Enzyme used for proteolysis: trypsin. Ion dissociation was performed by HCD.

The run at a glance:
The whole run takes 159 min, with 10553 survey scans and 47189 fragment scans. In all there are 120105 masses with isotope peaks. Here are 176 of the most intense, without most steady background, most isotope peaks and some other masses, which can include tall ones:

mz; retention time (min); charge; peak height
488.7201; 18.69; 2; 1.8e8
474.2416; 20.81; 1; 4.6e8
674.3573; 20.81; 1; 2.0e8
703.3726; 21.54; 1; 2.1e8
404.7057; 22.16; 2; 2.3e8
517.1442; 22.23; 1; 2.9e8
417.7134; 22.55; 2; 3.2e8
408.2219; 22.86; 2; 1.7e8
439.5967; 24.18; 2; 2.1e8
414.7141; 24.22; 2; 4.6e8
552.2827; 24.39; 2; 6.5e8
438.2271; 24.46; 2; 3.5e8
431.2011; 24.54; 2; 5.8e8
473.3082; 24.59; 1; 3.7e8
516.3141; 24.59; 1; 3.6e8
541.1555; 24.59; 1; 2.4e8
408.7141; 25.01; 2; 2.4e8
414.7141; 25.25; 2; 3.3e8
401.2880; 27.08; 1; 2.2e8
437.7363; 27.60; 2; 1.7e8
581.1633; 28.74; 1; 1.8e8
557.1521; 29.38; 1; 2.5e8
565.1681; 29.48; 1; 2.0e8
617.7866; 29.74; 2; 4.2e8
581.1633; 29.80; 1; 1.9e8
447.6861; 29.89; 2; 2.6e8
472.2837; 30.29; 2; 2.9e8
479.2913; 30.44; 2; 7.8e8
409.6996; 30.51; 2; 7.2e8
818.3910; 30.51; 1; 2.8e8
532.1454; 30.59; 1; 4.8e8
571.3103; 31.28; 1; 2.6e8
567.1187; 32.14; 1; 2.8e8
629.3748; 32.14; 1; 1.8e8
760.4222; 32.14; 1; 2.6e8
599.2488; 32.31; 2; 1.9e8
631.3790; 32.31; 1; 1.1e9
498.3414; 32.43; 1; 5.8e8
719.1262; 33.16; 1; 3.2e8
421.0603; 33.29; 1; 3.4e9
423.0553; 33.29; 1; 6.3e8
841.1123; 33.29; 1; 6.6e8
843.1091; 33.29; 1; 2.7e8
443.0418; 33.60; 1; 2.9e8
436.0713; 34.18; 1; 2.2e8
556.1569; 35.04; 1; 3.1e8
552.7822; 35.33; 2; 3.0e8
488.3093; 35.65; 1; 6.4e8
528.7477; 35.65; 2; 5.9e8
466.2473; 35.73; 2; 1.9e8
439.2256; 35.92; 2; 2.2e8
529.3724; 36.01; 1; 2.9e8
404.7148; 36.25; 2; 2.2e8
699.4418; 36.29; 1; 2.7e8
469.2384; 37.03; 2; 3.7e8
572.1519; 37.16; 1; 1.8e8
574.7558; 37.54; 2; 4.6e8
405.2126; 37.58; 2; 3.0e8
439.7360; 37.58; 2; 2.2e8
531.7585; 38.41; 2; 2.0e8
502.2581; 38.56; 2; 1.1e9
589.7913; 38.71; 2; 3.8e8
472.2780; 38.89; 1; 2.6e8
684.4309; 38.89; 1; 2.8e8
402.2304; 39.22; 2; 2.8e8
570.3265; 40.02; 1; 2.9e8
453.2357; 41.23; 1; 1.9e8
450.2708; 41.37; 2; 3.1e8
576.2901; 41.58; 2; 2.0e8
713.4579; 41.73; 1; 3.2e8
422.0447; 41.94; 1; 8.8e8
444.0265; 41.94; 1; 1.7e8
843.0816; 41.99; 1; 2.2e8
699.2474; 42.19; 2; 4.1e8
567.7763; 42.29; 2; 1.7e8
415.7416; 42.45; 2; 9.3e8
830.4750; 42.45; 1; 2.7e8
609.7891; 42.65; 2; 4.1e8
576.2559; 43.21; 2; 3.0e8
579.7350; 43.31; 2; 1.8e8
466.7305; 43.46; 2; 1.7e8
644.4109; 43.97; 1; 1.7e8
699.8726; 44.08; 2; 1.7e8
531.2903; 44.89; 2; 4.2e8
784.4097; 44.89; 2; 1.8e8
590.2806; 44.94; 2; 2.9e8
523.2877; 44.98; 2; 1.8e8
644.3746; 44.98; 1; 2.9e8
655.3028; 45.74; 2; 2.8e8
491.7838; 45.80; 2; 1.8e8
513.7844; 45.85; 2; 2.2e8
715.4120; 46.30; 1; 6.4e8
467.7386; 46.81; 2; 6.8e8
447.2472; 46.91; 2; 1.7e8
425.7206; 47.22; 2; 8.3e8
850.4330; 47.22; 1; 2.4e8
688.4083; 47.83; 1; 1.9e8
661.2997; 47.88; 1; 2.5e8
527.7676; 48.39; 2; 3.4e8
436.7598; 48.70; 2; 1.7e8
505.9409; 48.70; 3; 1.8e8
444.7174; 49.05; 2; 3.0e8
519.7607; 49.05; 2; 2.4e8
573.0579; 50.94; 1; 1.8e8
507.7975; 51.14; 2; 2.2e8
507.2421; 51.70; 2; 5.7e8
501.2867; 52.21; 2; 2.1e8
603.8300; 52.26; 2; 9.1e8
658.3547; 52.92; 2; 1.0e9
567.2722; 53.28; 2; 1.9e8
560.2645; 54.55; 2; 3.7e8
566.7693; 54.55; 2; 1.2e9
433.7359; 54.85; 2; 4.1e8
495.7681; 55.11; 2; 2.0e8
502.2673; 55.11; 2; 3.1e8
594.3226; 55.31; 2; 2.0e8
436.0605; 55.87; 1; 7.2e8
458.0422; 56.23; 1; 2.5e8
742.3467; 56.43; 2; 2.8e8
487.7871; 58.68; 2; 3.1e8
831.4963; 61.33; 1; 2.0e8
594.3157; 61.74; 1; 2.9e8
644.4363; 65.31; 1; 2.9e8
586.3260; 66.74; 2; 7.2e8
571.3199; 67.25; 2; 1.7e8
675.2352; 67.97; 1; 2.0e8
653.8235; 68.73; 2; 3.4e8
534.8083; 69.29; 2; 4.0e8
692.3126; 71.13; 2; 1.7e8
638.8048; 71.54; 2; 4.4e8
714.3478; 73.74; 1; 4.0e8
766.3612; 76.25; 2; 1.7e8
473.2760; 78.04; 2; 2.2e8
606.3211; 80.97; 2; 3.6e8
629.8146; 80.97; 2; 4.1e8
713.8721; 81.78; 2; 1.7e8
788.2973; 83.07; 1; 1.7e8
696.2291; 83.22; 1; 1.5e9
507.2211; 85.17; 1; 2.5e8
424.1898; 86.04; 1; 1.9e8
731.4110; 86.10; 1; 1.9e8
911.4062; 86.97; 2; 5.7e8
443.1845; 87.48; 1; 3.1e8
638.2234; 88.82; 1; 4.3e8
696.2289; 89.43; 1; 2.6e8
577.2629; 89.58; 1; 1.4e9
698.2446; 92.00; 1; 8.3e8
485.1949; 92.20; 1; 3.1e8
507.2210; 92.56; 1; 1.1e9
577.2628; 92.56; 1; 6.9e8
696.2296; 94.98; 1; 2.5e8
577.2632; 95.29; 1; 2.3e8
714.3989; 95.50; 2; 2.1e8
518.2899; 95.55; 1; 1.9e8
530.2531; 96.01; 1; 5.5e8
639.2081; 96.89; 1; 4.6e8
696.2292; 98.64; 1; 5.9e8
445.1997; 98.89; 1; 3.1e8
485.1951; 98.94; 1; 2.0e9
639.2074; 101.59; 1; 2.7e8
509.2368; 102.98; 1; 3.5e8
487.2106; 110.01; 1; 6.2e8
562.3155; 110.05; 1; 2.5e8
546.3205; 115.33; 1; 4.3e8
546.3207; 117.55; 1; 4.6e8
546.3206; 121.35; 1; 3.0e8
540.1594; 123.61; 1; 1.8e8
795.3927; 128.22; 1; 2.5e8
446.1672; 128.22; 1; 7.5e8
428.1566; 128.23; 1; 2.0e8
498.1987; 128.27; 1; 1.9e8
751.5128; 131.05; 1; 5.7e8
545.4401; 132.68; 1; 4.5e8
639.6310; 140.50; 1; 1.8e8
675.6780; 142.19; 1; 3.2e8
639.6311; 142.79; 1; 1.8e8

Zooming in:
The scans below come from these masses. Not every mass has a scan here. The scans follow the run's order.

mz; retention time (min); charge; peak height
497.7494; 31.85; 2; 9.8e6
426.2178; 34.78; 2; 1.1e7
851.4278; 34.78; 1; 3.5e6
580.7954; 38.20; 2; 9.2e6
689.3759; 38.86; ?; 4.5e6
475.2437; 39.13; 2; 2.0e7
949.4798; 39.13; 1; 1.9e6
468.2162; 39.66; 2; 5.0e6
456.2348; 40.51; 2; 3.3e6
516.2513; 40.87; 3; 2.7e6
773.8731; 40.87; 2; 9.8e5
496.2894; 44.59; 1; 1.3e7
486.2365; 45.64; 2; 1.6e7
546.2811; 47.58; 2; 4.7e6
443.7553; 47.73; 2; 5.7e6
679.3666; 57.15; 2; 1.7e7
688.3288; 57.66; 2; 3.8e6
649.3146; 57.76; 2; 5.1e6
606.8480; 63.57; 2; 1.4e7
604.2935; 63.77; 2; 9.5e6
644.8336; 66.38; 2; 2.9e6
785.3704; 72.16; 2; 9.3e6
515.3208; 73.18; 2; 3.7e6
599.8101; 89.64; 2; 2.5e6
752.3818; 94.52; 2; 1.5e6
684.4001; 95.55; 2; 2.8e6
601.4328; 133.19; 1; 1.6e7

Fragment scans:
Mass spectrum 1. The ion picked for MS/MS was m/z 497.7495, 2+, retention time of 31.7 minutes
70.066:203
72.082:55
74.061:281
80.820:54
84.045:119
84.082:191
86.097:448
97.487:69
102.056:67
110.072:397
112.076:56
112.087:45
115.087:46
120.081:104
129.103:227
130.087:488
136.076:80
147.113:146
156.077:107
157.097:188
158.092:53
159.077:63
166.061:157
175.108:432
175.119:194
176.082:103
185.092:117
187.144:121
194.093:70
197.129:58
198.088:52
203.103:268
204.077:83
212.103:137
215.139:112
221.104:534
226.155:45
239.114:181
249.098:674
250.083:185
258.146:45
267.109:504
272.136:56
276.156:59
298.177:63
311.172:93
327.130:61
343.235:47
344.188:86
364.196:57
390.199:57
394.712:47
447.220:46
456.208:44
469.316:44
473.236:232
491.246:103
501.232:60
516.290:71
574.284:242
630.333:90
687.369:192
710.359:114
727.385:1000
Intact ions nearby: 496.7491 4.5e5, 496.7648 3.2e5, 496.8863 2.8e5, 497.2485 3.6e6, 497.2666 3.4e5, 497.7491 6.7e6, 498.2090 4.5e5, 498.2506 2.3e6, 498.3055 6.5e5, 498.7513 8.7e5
Putative peptide: EHPNVQNR selected as M+1
ID confidence: 98%
Interpreted peaks:
mz,ion
70.07,immonium P
72.08,immonium V
84.05,immonium E-H2O
102.06,a1
110.07,immonium H
112.09,immonium R-NH3
158.09,y1-NH3
175.12,y1
239.11,a2
249.10,b2-H2O
267.11,b2
272.14,y2-NH3
311.17,int. PNV
364.20,y6^2+
516.29,y4
630.33,y5
710.36,y6-NH3
727.39,y6

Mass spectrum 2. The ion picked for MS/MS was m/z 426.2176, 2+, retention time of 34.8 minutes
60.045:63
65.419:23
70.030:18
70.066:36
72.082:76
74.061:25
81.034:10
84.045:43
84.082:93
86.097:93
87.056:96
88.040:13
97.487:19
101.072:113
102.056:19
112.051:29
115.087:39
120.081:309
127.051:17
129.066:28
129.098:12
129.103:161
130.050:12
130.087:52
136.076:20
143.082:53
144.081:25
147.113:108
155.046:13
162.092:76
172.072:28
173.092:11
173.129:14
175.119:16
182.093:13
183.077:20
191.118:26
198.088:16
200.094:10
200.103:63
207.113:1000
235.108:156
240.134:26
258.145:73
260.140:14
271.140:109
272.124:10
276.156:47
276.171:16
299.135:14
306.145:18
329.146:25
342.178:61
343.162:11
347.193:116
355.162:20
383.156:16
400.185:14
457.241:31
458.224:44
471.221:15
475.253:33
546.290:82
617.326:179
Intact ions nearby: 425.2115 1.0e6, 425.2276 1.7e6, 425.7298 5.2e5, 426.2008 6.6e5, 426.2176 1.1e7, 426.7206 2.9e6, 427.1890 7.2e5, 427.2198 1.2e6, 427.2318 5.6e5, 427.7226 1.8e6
Putative peptide: SFAAQAEK
ID confidence: 99%
Interpreted peaks:
mz,ion
60.05,a1
84.05,immonium E-H2O
84.08,immonium K-NH3
101.07,immonium Q
102.06,immonium E
115.09,int. AA-CO
120.08,immonium F
129.10,y1-H2O
130.09,y1-NH3
143.08,int. AA
147.11,y1
200.10,int. AQ
207.11,a2
235.11,b2
258.15,y2-H2O
271.14,int. AAQ
276.16,y2
306.15,b3
329.15,int. QAE
342.18,int. AAQA
347.19,y3
400.19,int. AQAE
457.24,y4-H2O
458.22,y4-NH3
475.25,y4
546.29,y5
617.33,y6

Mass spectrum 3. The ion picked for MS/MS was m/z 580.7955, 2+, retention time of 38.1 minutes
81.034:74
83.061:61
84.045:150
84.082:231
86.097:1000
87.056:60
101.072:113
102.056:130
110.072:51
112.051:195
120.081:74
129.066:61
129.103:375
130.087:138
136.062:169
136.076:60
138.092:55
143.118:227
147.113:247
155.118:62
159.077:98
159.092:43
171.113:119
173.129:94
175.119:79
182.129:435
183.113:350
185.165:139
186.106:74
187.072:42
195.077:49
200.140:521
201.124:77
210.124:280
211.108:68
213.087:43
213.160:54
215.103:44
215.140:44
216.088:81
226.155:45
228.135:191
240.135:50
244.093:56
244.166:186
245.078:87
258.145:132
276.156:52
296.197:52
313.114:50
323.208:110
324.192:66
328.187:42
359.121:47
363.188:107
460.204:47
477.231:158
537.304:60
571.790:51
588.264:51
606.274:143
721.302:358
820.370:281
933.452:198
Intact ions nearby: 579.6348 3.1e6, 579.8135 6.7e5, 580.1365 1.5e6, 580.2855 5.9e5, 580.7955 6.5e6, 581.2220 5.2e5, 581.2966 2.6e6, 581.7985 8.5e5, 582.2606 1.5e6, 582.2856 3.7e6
Putative peptide: QVIVDENSEK
ID confidence: 99%
Interpreted peaks:
mz,ion
84.05,immonium E-H2O
84.08,immonium K-NH3
86.10,immonium L/I
87.06,immonium N
101.07,a1
102.06,immonium E
129.10,y1-H2O
130.09,y1-NH3
147.11,y1
185.17,int. VI-CO
200.14,a2
210.12,b2-H2O
211.11,b2-NH3
213.16,int. VI
215.10,int. VD
228.14,b2
244.09,int. EN
245.08,int. DE
258.15,y2-H2O
276.16,y2
323.21,b3-H2O
324.19,b3-NH3
328.19,int. IVD
359.12,int. DEN
363.19,y3
460.20,y4-NH3
477.23,y4
537.30,b5-H2O
571.79,precursor-H2O^2+
588.26,y5-H2O
606.27,y5
721.30,y6
820.37,y7
933.45,y8

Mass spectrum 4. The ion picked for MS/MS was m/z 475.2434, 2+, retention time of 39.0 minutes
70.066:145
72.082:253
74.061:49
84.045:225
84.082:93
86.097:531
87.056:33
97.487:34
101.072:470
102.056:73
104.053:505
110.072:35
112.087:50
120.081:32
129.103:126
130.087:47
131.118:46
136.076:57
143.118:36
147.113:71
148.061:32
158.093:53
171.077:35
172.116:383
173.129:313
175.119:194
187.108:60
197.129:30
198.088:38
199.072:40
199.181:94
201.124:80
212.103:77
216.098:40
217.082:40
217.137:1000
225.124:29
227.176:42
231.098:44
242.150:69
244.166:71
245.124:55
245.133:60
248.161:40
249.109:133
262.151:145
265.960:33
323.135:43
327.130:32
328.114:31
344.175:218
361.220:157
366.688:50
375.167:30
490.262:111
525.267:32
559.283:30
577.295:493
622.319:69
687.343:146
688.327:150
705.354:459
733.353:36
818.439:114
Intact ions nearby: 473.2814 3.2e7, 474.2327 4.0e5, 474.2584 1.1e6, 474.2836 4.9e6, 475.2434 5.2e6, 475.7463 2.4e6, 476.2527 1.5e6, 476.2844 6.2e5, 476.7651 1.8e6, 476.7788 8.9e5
Putative peptide: MLQSEVSR
ID confidence: 99%
Interpreted peaks:
mz,ion
72.08,immonium V
84.05,immonium E-H2O
86.10,immonium L/I
101.07,immonium Q
102.06,immonium E
104.05,immonium M
112.09,immonium R-NH3
158.09,y1-NH3
175.12,y1
187.11,int. VS
198.09,int. QS-H2O
199.07,int. SE-H2O
216.10,int. QS
217.08,int. SE
217.14,a2
242.15,int. LQ
245.12,y2-NH3
245.13,b2
262.15,y2
344.18,y6-H2O^2+
361.22,y3
490.26,y4
559.28,y5-H2O
577.30,y5
687.34,y6-H2O
705.35,y6
818.44,y7

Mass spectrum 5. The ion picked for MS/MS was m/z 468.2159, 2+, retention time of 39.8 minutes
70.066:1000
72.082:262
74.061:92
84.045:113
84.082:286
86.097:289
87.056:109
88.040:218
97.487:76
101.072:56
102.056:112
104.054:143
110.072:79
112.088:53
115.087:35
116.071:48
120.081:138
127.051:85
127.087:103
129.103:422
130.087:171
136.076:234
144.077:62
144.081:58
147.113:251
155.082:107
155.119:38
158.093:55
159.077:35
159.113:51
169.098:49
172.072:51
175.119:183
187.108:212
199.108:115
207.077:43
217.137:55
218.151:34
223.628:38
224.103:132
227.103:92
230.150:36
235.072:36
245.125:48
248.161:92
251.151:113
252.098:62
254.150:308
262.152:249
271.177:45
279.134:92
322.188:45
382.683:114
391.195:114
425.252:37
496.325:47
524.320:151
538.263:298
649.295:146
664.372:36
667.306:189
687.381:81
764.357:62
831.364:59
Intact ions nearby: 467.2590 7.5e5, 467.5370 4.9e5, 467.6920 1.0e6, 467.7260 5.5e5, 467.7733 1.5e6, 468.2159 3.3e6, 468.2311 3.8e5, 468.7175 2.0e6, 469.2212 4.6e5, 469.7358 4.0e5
Putative peptide: NGPEFESR
ID confidence: 99%
Interpreted peaks:
mz,ion
70.07,immonium P
84.05,immonium E-H2O
87.06,a1
102.06,immonium E
112.09,immonium R-NH3
120.08,immonium F
144.08,a2
158.09,y1-NH3
172.07,b2
175.12,y1
245.13,y2-NH3
252.10,b3-NH3
262.15,y2
382.68,y6^2+
391.20,y3
538.26,y4
649.30,y5-H2O
667.31,y5
764.36,y6

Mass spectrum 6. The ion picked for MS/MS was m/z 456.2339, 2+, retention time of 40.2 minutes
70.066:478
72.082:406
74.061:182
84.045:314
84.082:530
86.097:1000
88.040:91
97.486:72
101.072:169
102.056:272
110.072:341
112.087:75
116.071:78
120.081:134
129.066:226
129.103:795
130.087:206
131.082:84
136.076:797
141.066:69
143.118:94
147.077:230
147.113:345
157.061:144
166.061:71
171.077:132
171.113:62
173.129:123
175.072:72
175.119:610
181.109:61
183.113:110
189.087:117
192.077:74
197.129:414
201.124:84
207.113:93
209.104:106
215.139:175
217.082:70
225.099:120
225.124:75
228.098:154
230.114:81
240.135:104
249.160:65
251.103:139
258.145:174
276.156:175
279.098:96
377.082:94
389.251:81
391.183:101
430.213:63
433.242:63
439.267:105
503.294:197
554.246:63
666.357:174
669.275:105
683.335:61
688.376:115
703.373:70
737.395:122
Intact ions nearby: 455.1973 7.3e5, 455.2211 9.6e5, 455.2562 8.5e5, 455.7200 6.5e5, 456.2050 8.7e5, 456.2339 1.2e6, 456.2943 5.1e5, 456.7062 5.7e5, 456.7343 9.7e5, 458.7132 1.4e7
Putative peptide: SSAYNTIR
ID confidence: 99%
Interpreted peaks:
mz,ion
74.06,immonium T
86.10,immonium L/I
112.09,immonium R-NH3
136.08,immonium Y
147.08,a2
157.06,b2-H2O
175.07,b2
175.12,y1
228.10,b3-H2O
389.25,y3
503.29,y4
666.36,y5
737.40,y6

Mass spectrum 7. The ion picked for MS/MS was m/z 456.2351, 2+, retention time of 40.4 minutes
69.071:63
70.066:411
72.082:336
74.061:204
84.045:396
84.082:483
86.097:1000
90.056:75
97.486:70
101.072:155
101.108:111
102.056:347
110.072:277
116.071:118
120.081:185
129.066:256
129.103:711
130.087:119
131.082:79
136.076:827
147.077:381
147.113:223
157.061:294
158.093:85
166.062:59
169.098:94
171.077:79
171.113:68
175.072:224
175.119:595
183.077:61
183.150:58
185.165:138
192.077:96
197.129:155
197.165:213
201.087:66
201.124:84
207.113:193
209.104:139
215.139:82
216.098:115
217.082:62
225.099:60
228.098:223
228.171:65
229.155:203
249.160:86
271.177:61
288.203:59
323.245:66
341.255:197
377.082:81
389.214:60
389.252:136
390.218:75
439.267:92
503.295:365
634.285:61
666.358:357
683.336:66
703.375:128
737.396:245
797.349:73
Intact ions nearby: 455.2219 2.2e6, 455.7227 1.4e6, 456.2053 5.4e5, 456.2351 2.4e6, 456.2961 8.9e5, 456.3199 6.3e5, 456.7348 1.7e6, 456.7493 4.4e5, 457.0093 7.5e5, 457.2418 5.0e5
Same precursor as scan 6 and at about the same time. Shared peaks include that scan's b2, y1, y3, y4, y5 and y6.
Putative peptide: SSAYNTIR
ID confidence: 99%
Interpreted peaks:
mz,ion
74.06,immonium T
86.10,immonium L/I
136.08,immonium Y
147.08,a2
157.06,b2-H2O
158.09,y1-NH3
175.07,b2
175.12,y1
228.10,b3-H2O
271.18,y2-NH3
288.20,y2
389.25,y3
503.30,y4
666.36,y5
737.40,y6

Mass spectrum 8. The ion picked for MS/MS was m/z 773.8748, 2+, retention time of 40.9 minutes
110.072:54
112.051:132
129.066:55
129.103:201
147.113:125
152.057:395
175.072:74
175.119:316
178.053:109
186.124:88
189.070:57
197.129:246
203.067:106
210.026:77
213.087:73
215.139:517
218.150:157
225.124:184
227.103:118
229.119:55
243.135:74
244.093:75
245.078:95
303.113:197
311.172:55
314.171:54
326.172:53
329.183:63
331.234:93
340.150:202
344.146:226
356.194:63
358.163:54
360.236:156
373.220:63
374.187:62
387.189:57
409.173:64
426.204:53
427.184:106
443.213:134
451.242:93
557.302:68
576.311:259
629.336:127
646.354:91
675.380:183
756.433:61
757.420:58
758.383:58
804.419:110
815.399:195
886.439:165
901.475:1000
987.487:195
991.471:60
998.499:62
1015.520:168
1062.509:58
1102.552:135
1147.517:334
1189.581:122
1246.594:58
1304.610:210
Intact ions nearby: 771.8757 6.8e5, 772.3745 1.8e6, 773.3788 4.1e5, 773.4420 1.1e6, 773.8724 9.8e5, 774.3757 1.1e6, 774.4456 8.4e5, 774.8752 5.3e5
Putative peptide: EIDSSNPEVSEGKR
ID confidence: 99%
Interpreted peaks:
mz,ion
175.07,int. SS
175.12,y1
186.12,int. GK
203.07,int. DS
215.14,a2
225.12,b2-H2O
227.10,int. PE
229.12,int. ID
243.14,b2
326.17,int. PEV
340.15,b3-H2O
358.16,b3
360.24,y3
427.18,b4-H2O
451.24,y8^2+
576.31,y5
675.38,y6
804.42,y7
901.48,y8
998.50,y9-NH3
1015.52,y9
1102.55,y10
1189.58,y11
1304.61,y12

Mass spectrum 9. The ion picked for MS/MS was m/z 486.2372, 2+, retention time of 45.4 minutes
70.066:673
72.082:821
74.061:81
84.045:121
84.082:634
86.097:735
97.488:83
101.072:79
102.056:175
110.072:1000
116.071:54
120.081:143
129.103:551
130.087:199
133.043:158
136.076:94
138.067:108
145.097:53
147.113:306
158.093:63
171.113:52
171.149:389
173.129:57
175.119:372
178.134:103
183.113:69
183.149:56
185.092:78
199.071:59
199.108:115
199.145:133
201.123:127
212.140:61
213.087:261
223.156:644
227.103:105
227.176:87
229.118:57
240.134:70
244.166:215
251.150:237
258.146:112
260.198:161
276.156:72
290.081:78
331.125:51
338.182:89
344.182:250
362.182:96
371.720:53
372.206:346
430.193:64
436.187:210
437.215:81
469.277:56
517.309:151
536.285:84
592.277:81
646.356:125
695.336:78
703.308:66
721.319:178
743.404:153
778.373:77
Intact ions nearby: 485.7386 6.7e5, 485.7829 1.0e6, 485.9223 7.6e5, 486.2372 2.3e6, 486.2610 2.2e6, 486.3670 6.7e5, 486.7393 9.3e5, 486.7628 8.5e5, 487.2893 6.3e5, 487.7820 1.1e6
Putative peptide: HIEGVC(+57.02)EK
ID confidence: 99%
Interpreted peaks:
mz,ion
72.08,immonium V
84.05,immonium E-H2O
84.08,immonium K-NH3
86.10,immonium L/I
102.06,immonium E
110.07,immonium H
129.10,y1-H2O
130.09,y1-NH3
133.04,immonium C(cam)
147.11,y1
223.16,a2
251.15,b2
258.15,y2-H2O
276.16,y2
290.08,int. C(+57.02)E
362.18,b3-H2O
436.19,y3
437.22,b4
536.29,b5
592.28,y5
703.31,y6-H2O
721.32,y6

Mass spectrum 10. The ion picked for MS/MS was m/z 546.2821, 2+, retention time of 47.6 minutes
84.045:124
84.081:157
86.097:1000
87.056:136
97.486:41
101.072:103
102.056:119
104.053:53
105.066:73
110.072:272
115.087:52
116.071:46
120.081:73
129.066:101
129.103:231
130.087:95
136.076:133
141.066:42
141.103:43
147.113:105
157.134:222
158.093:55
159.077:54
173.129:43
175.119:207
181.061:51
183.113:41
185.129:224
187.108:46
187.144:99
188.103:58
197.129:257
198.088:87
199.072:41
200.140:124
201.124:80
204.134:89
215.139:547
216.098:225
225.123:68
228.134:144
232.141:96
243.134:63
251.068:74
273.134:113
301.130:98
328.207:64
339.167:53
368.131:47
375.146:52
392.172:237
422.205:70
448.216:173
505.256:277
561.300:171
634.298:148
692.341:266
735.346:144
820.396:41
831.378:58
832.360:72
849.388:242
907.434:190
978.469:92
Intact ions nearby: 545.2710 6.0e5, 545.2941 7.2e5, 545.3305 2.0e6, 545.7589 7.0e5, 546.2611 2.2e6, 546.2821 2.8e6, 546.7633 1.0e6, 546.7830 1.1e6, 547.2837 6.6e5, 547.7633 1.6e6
Putative peptide: IASQMISEGR
ID confidence: 99%
Interpreted peaks:
mz,ion
84.05,immonium E-H2O
86.10,immonium L/I
101.07,immonium Q
102.06,immonium E
104.05,immonium M
157.13,a2
158.09,y1-NH3
175.12,y1
185.13,b2
232.14,y2
448.22,y4
561.30,y5
692.34,y6
820.40,y7
907.43,y8
978.47,y9

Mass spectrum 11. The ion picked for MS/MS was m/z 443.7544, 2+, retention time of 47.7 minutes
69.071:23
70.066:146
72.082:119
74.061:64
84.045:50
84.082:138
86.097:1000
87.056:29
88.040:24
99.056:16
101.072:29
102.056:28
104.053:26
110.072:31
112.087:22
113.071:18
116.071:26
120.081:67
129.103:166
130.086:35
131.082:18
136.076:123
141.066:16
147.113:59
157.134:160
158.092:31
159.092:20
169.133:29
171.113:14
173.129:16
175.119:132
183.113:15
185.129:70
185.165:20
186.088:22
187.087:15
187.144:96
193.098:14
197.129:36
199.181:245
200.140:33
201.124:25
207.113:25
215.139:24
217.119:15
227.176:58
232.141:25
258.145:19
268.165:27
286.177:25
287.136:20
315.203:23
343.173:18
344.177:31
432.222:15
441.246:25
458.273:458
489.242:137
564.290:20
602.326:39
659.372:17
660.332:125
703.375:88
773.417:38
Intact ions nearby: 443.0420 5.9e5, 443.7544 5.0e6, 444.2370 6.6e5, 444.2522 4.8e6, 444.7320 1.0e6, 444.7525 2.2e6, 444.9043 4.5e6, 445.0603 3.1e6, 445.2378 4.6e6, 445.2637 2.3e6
Putative peptide: ILSDPVSR
ID confidence: 50%
Next best: anything else (prob. 50%)
Interpreted peaks:
mz,ion
70.07,immonium P
72.08,immonium V
86.10,immonium L/I
88.04,immonium D
112.09,immonium R-NH3
158.09,y1-NH3
169.13,int. PV-CO
173.13,int. LS-CO
175.12,y1
183.11,int. LS-H2O
197.13,int. PV
199.18,a2
201.12,int. LS
227.18,b2
441.25,y4-NH3
458.27,y4
660.33,y6
773.42,y7

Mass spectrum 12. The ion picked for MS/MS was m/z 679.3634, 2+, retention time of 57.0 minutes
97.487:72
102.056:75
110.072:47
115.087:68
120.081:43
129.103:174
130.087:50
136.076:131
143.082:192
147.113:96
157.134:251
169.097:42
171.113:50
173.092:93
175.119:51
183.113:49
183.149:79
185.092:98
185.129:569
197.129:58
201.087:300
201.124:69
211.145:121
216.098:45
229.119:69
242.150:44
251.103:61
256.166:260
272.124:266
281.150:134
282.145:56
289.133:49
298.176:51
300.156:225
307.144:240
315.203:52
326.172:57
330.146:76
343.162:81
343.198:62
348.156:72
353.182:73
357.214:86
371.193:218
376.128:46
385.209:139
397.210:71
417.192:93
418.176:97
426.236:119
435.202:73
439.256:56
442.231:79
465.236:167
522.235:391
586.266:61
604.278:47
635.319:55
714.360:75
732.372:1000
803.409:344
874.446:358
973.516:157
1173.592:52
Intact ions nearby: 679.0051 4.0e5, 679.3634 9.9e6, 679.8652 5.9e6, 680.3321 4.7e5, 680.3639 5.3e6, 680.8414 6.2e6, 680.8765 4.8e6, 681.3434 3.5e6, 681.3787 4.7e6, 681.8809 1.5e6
Putative peptide: IAAEVAAPISQC(+57.02)K
ID confidence: 99%
Interpreted peaks:
mz,ion
102.06,immonium E
115.09,int. AA-CO
129.10,y1-H2O
130.09,y1-NH3
143.08,int. AA
147.11,y1
157.13,a2
169.10,int. AP
171.11,int. VA
173.09,int. AE-CO
183.11,int. IS-H2O
183.15,int. PI-CO
185.13,b2
201.09,int. AE
201.12,int. IS
211.15,int. PI
216.10,int. SQ
229.12,int. EV
242.15,int. VAA
256.17,b3
272.12,int. AAE
282.15,int. AEV-H2O
289.13,y2-H2O
298.18,int. PIS
300.16,int. AEV
307.14,y2
357.21,a4
371.19,int. AAEV
376.13,int. SQC(+57.02)
385.21,b4
417.19,y3-H2O
418.18,y3-NH3
426.24,int. PISQ
435.20,y3
522.24,y4
586.27,int. PISQC(+57.02)
635.32,y5
714.36,y6-H2O
732.37,y6
803.41,y7
874.45,y8
973.52,y9
1173.59,y11

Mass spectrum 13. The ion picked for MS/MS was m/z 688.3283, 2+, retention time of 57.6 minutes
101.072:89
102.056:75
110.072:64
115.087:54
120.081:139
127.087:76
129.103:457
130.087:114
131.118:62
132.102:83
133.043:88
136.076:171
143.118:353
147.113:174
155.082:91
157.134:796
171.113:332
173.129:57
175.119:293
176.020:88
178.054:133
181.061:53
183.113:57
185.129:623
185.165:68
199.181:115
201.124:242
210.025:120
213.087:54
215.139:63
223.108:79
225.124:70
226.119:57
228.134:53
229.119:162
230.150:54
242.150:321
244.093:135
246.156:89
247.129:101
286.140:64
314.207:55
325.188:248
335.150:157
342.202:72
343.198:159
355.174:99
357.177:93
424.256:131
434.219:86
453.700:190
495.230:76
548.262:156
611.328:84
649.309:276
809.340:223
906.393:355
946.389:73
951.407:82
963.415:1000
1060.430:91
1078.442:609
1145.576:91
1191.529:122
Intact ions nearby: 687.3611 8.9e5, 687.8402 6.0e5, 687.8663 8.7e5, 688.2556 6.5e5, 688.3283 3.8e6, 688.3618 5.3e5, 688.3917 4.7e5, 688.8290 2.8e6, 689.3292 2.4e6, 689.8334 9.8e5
Putative peptide: ALIDGPC(+57.02)TNVC(+57.02)R
ID confidence: 99%
Interpreted peaks:
mz,ion
127.09,int. GP-CO
133.04,immonium C(cam)
155.08,int. GP
157.13,a2
175.12,y1
185.13,b2
201.12,int. ID-CO
229.12,int. ID
286.14,int. IDG
335.15,y2
342.20,int. LID
434.22,y3
453.70,y7^2+
548.26,y4
649.31,y5
809.34,y6
906.39,y7
946.39,y8-NH3
963.42,y8
1060.43,y9-H2O
1078.44,y9
1191.53,y10

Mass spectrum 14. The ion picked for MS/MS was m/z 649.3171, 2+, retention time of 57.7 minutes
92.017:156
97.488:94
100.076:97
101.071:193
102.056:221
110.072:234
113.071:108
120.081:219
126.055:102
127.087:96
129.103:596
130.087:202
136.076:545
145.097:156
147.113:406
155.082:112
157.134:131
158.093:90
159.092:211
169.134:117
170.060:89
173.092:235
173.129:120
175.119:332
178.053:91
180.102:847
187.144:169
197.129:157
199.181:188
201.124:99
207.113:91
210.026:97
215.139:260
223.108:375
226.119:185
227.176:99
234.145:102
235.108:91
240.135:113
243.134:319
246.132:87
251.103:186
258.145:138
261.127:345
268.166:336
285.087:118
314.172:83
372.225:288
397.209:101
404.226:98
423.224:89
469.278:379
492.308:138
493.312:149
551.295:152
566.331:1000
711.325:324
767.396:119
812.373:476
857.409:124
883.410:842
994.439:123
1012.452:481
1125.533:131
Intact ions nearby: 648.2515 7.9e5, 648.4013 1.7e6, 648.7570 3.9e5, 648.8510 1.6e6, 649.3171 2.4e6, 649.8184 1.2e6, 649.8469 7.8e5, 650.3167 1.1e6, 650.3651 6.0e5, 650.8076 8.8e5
Putative peptide: ATLEATC(+57.02)FQTR
ID confidence: 99%
Interpreted peaks:
mz,ion
101.07,immonium Q
102.06,immonium E
120.08,immonium F
145.10,a2
155.08,b2-H2O
158.09,y1-NH3
173.09,b2
175.12,y1
268.17,b3-H2O
314.17,int. LEA
397.21,b4-H2O
404.23,y3
551.30,y4
711.33,y5
812.37,y6
883.41,y7
994.44,y8-H2O
1012.45,y8
1125.53,y9

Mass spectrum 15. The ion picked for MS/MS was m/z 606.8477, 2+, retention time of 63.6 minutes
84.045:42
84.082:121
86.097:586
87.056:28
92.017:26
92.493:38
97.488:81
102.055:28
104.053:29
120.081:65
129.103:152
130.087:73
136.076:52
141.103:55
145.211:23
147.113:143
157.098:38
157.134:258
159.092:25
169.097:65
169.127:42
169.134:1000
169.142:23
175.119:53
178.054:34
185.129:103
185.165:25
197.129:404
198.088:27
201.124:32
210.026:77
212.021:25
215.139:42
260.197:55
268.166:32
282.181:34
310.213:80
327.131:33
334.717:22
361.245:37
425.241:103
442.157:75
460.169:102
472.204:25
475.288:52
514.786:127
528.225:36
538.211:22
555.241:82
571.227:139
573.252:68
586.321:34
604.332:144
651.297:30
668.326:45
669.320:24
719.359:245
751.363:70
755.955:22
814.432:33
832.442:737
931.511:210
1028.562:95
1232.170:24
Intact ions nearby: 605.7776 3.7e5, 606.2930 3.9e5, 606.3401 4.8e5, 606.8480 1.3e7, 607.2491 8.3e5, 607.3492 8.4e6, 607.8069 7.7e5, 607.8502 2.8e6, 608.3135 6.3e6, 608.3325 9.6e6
Putative peptide: IAPVLDENTIK
ID confidence: 99%
Interpreted peaks:
mz,ion
84.05,immonium E-H2O
84.08,immonium K-NH3
86.10,immonium L/I
87.06,immonium N
102.06,immonium E
129.10,y1-H2O
130.09,y1-NH3
141.10,int. AP-CO
147.11,y1
157.13,a2
169.10,int. AP
169.13,int. PV-CO
185.13,b2
197.13,int. PV
215.14,int. TI
260.20,y2
268.17,int. APV
282.18,b3
310.21,int. PVL
361.25,y3
425.24,int. PVLD
460.17,int. DENT
472.20,int. LDEN
475.29,y4
514.79,y9^2+
586.32,y5-H2O
604.33,y5
668.33,int. PVLDEN
719.36,y6
814.43,y7-H2O
832.44,y7
931.51,y8
1028.56,y9

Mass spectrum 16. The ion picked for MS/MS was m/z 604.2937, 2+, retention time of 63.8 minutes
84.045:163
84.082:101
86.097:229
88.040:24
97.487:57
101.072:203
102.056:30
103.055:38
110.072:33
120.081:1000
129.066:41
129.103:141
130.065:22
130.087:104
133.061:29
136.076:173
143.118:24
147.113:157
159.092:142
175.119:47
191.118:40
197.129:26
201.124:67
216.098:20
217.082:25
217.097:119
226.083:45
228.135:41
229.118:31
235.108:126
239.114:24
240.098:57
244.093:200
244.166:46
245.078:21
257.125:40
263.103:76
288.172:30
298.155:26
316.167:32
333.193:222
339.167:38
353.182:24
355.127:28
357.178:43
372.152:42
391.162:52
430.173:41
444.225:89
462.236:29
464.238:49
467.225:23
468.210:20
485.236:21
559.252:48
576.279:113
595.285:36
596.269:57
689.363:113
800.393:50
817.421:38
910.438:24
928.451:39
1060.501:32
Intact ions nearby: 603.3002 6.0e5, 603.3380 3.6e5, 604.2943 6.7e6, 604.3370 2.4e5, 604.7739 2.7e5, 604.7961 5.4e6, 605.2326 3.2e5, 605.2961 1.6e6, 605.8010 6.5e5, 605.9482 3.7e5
Putative peptide: FDQQINEWK
ID confidence: 99%
Interpreted peaks:
mz,ion
84.05,immonium E-H2O
84.08,immonium K-NH3
86.10,immonium L/I
88.04,immonium D
101.07,immonium Q
102.06,immonium E
120.08,immonium F
129.10,y1-H2O
130.09,y1-NH3
147.11,y1
159.09,immonium W
216.10,int. DQ-CO
228.14,int. IN
235.11,a2
244.09,int. DQ
257.13,int. QQ
263.10,b2
316.17,y2-NH3
333.19,y2
339.17,int. INE-H2O
357.18,int. INE
372.15,int. DQQ
391.16,b3
430.17,int. NEW
444.23,y3-H2O
462.24,y3
464.24,y7-H2O^2+
485.24,int. DQQI
559.25,y4-NH3
576.28,y4
595.29,precursor-H2O^2+
689.36,y5
800.39,y6-NH3
817.42,y6
928.45,y7-NH3
1060.50,y8

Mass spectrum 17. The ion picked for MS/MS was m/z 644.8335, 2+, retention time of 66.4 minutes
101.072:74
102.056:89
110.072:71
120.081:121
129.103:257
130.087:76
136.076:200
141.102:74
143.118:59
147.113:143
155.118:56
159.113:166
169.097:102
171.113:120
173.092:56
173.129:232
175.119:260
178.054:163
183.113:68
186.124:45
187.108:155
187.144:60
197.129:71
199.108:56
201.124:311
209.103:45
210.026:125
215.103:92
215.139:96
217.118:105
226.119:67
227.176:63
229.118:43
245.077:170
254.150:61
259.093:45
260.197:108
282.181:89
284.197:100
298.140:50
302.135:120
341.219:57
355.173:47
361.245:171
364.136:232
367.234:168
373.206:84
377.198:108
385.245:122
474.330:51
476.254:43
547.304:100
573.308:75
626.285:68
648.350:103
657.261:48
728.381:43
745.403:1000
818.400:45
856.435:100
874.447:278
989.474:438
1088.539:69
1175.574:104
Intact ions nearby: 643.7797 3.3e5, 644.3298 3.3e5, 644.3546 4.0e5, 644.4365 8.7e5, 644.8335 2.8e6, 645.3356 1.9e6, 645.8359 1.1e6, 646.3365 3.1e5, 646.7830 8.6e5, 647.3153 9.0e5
Putative peptide: LSVDEPTGIAMR
ID confidence: 99%
Interpreted peaks:
mz,ion
102.06,immonium E
143.12,int. GI-CO
159.11,int. SV-CO
169.10,int. SV-H2O
171.11,int. GI
173.13,a2
175.12,y1
183.11,b2-H2O
187.11,int. SV
199.11,int. PT
201.12,b2
215.10,int. VD
245.08,int. DE
282.18,b3-H2O
302.14,int. SVD
373.21,y7^2+
377.20,y3
547.30,y5
648.35,y6
728.38,y7-NH3
745.40,y7
856.44,y8-H2O
874.45,y8
989.47,y9
1088.54,y10
1175.57,y11

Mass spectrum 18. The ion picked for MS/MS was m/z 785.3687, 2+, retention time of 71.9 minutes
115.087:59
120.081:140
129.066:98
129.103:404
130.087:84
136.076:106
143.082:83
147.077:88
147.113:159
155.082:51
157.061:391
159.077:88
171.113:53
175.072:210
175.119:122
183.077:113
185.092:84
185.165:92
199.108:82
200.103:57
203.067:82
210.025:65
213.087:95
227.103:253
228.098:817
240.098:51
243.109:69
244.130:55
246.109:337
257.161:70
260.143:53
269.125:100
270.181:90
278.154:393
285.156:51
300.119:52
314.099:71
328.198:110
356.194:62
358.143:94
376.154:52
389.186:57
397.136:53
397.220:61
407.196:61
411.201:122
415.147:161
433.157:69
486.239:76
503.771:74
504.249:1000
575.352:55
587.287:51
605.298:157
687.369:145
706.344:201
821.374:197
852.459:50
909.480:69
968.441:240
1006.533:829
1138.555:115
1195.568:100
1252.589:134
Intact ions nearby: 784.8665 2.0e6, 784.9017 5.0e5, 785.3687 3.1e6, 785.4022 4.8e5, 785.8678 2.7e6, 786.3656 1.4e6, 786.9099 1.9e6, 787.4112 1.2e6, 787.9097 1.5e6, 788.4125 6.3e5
Putative peptide: DSETMPGNYSLSIR
ID confidence: 99%
Interpreted peaks:
mz,ion
136.08,immonium Y
175.07,a2
175.12,y1
203.07,b2
314.10,b3-H2O
415.15,b4-H2O
433.16,b4
503.77,y9^2+
575.35,y5
852.46,y7
909.48,y8
1006.53,y9

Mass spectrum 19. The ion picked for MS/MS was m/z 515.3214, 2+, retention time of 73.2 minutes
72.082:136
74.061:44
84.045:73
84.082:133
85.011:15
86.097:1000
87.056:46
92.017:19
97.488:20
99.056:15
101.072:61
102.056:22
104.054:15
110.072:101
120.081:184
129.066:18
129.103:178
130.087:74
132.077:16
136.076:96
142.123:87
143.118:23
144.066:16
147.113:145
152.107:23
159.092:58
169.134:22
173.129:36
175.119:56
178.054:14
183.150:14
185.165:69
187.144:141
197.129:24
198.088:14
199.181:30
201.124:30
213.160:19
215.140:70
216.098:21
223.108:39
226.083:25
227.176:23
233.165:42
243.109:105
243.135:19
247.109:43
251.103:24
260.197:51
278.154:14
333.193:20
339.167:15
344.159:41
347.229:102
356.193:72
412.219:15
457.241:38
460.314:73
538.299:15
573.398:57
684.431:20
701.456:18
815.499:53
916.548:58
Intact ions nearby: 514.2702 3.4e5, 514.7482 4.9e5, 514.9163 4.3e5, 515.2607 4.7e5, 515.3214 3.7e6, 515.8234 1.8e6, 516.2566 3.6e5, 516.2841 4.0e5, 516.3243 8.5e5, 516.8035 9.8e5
Putative peptide: ITNQLLSLK
ID confidence: 99%
Interpreted peaks:
mz,ion
74.06,immonium T
84.05,immonium Q-NH3
84.08,immonium K-NH3
86.10,immonium L/I
87.06,immonium N
101.07,immonium Q
129.10,y1-H2O
130.09,y1-NH3
147.11,y1
173.13,int. LS-CO
187.14,a2
197.13,b2-H2O
198.09,int. TN-H2O
199.18,int. LL-CO
201.12,int. LS
215.14,b2
216.10,int. TN
227.18,int. LL
243.11,int. NQ
260.20,y2
344.16,int. TNQ
347.23,y3
356.19,int. NQL
457.24,b4
460.31,y4
573.40,y5
684.43,y6-NH3
701.46,y6
815.50,y7
916.55,y8

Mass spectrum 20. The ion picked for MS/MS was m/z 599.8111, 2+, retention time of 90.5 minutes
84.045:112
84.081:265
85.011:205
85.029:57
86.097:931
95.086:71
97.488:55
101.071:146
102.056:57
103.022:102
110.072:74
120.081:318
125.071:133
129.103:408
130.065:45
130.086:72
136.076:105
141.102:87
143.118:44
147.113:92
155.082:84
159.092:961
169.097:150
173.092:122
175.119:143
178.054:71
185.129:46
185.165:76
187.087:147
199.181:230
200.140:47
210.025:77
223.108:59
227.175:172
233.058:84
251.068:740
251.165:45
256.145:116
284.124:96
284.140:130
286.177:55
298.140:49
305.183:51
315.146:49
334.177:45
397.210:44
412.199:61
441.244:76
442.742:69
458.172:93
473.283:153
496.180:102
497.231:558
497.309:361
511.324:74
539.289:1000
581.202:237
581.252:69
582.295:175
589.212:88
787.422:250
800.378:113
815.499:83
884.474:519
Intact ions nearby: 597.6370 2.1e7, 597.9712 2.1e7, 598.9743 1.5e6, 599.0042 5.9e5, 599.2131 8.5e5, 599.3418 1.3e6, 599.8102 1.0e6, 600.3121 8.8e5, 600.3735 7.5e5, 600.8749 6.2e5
Putative peptide: GAWPWQAQVR
ID confidence: 55%
Next best: anything else (prob. 45%)
Interpreted peaks:
mz,ion
84.05,immonium Q-NH3
101.07,a2
159.09,immonium W
175.12,y1
315.15,b3
412.20,b4
442.74,y7^2+
473.28,y4
787.42,y6
884.47,y7

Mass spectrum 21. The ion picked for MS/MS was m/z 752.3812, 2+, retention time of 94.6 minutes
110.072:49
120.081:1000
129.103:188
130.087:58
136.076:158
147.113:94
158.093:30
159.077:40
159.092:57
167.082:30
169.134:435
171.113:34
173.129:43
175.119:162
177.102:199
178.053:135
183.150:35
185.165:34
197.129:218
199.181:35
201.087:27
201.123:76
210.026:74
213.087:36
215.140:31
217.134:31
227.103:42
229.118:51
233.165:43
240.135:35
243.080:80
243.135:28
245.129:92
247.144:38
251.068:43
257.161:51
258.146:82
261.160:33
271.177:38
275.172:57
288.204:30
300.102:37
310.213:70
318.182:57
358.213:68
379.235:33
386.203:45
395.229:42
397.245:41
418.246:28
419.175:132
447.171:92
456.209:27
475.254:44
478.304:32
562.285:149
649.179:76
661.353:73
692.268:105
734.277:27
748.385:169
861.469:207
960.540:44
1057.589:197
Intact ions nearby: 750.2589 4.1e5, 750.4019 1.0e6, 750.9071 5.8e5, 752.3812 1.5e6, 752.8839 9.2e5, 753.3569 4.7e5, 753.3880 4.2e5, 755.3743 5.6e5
Putative peptide: (-17.03)-QMGFPVLSVSAEQK
ID confidence: 99%
Interpreted peaks:
mz,ion
120.08,immonium F
129.10,y1-H2O
130.09,y1-NH3
147.11,y1
159.08,int. SA
169.13,int. PV-CO
173.13,int. LS-CO
197.13,int. PV
201.09,int. AE
201.12,int. LS
217.13,int. FP-CO
243.08,b2
245.13,int. FP
257.16,y2-H2O
258.15,y2-NH3
275.17,y2
300.10,b3
310.21,int. PVL
386.20,y3-H2O
397.25,int. PVLS
419.18,a4
447.17,b4
475.25,y4
562.29,y5
661.35,y6
748.39,y7
861.47,y8
960.54,y9
1057.59,y10

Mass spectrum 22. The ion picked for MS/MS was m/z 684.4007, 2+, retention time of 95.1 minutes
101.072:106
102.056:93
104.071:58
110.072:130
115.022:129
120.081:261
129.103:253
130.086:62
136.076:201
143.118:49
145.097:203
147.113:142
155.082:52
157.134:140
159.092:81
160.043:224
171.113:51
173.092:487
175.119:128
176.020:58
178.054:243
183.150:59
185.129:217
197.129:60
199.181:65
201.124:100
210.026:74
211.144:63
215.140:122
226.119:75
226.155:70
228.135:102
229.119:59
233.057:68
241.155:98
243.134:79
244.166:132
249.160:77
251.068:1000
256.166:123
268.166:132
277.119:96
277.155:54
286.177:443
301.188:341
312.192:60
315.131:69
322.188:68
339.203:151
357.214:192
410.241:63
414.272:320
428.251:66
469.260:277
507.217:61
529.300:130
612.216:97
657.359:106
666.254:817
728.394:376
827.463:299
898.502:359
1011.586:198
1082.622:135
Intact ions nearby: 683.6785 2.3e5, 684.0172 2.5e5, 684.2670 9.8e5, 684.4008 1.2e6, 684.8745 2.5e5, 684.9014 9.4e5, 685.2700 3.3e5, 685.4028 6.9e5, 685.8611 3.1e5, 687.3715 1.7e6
Putative peptide: TALALAVAQDLGPK
ID confidence: 99%
Interpreted peaks:
mz,ion
101.07,immonium Q
129.10,y1-H2O
130.09,y1-NH3
145.10,a2
147.11,y1
155.08,b2-H2O
173.09,b2
226.16,y2-H2O
244.17,y2
256.17,int. ALA
268.17,b3-H2O
286.18,b3
301.19,y3
315.13,int. AQD
339.20,b4-H2O
357.21,b4
414.27,y4
529.30,y5
657.36,y6
728.39,y7
827.46,y8
898.50,y9
1011.59,y10
1082.62,y11

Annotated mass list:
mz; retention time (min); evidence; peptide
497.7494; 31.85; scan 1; EHPNVQNR selected as M+1
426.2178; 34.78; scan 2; SFAAQAEK
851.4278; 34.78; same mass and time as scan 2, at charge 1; SFAAQAEK
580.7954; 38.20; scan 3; QVIVDENSEK
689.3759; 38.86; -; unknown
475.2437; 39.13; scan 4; MLQSEVSR
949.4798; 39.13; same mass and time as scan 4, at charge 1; MLQSEVSR
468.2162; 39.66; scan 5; NGPEFESR
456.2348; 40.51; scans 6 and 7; SSAYNTIR
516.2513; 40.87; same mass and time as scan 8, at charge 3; EIDSSNPEVSEGKR
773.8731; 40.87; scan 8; EIDSSNPEVSEGKR
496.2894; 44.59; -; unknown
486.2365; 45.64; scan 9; HIEGVC(+57.02)EK
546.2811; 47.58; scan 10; IASQMISEGR
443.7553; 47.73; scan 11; ILSDPVSR (uncertain)
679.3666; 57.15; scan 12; IAAEVAAPISQC(+57.02)K
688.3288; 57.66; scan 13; ALIDGPC(+57.02)TNVC(+57.02)R
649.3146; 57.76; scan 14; ATLEATC(+57.02)FQTR
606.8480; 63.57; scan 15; IAPVLDENTIK
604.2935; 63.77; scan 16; FDQQINEWK
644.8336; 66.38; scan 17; LSVDEPTGIAMR
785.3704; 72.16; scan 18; DSETMPGNYSLSIR
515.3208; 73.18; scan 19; ITNQLLSLK
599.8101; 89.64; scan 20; GAWPWQAQVR (uncertain)
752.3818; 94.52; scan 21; (-17.03)-QMGFPVLSVSAEQK
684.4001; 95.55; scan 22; TALALAVAQDLGPK
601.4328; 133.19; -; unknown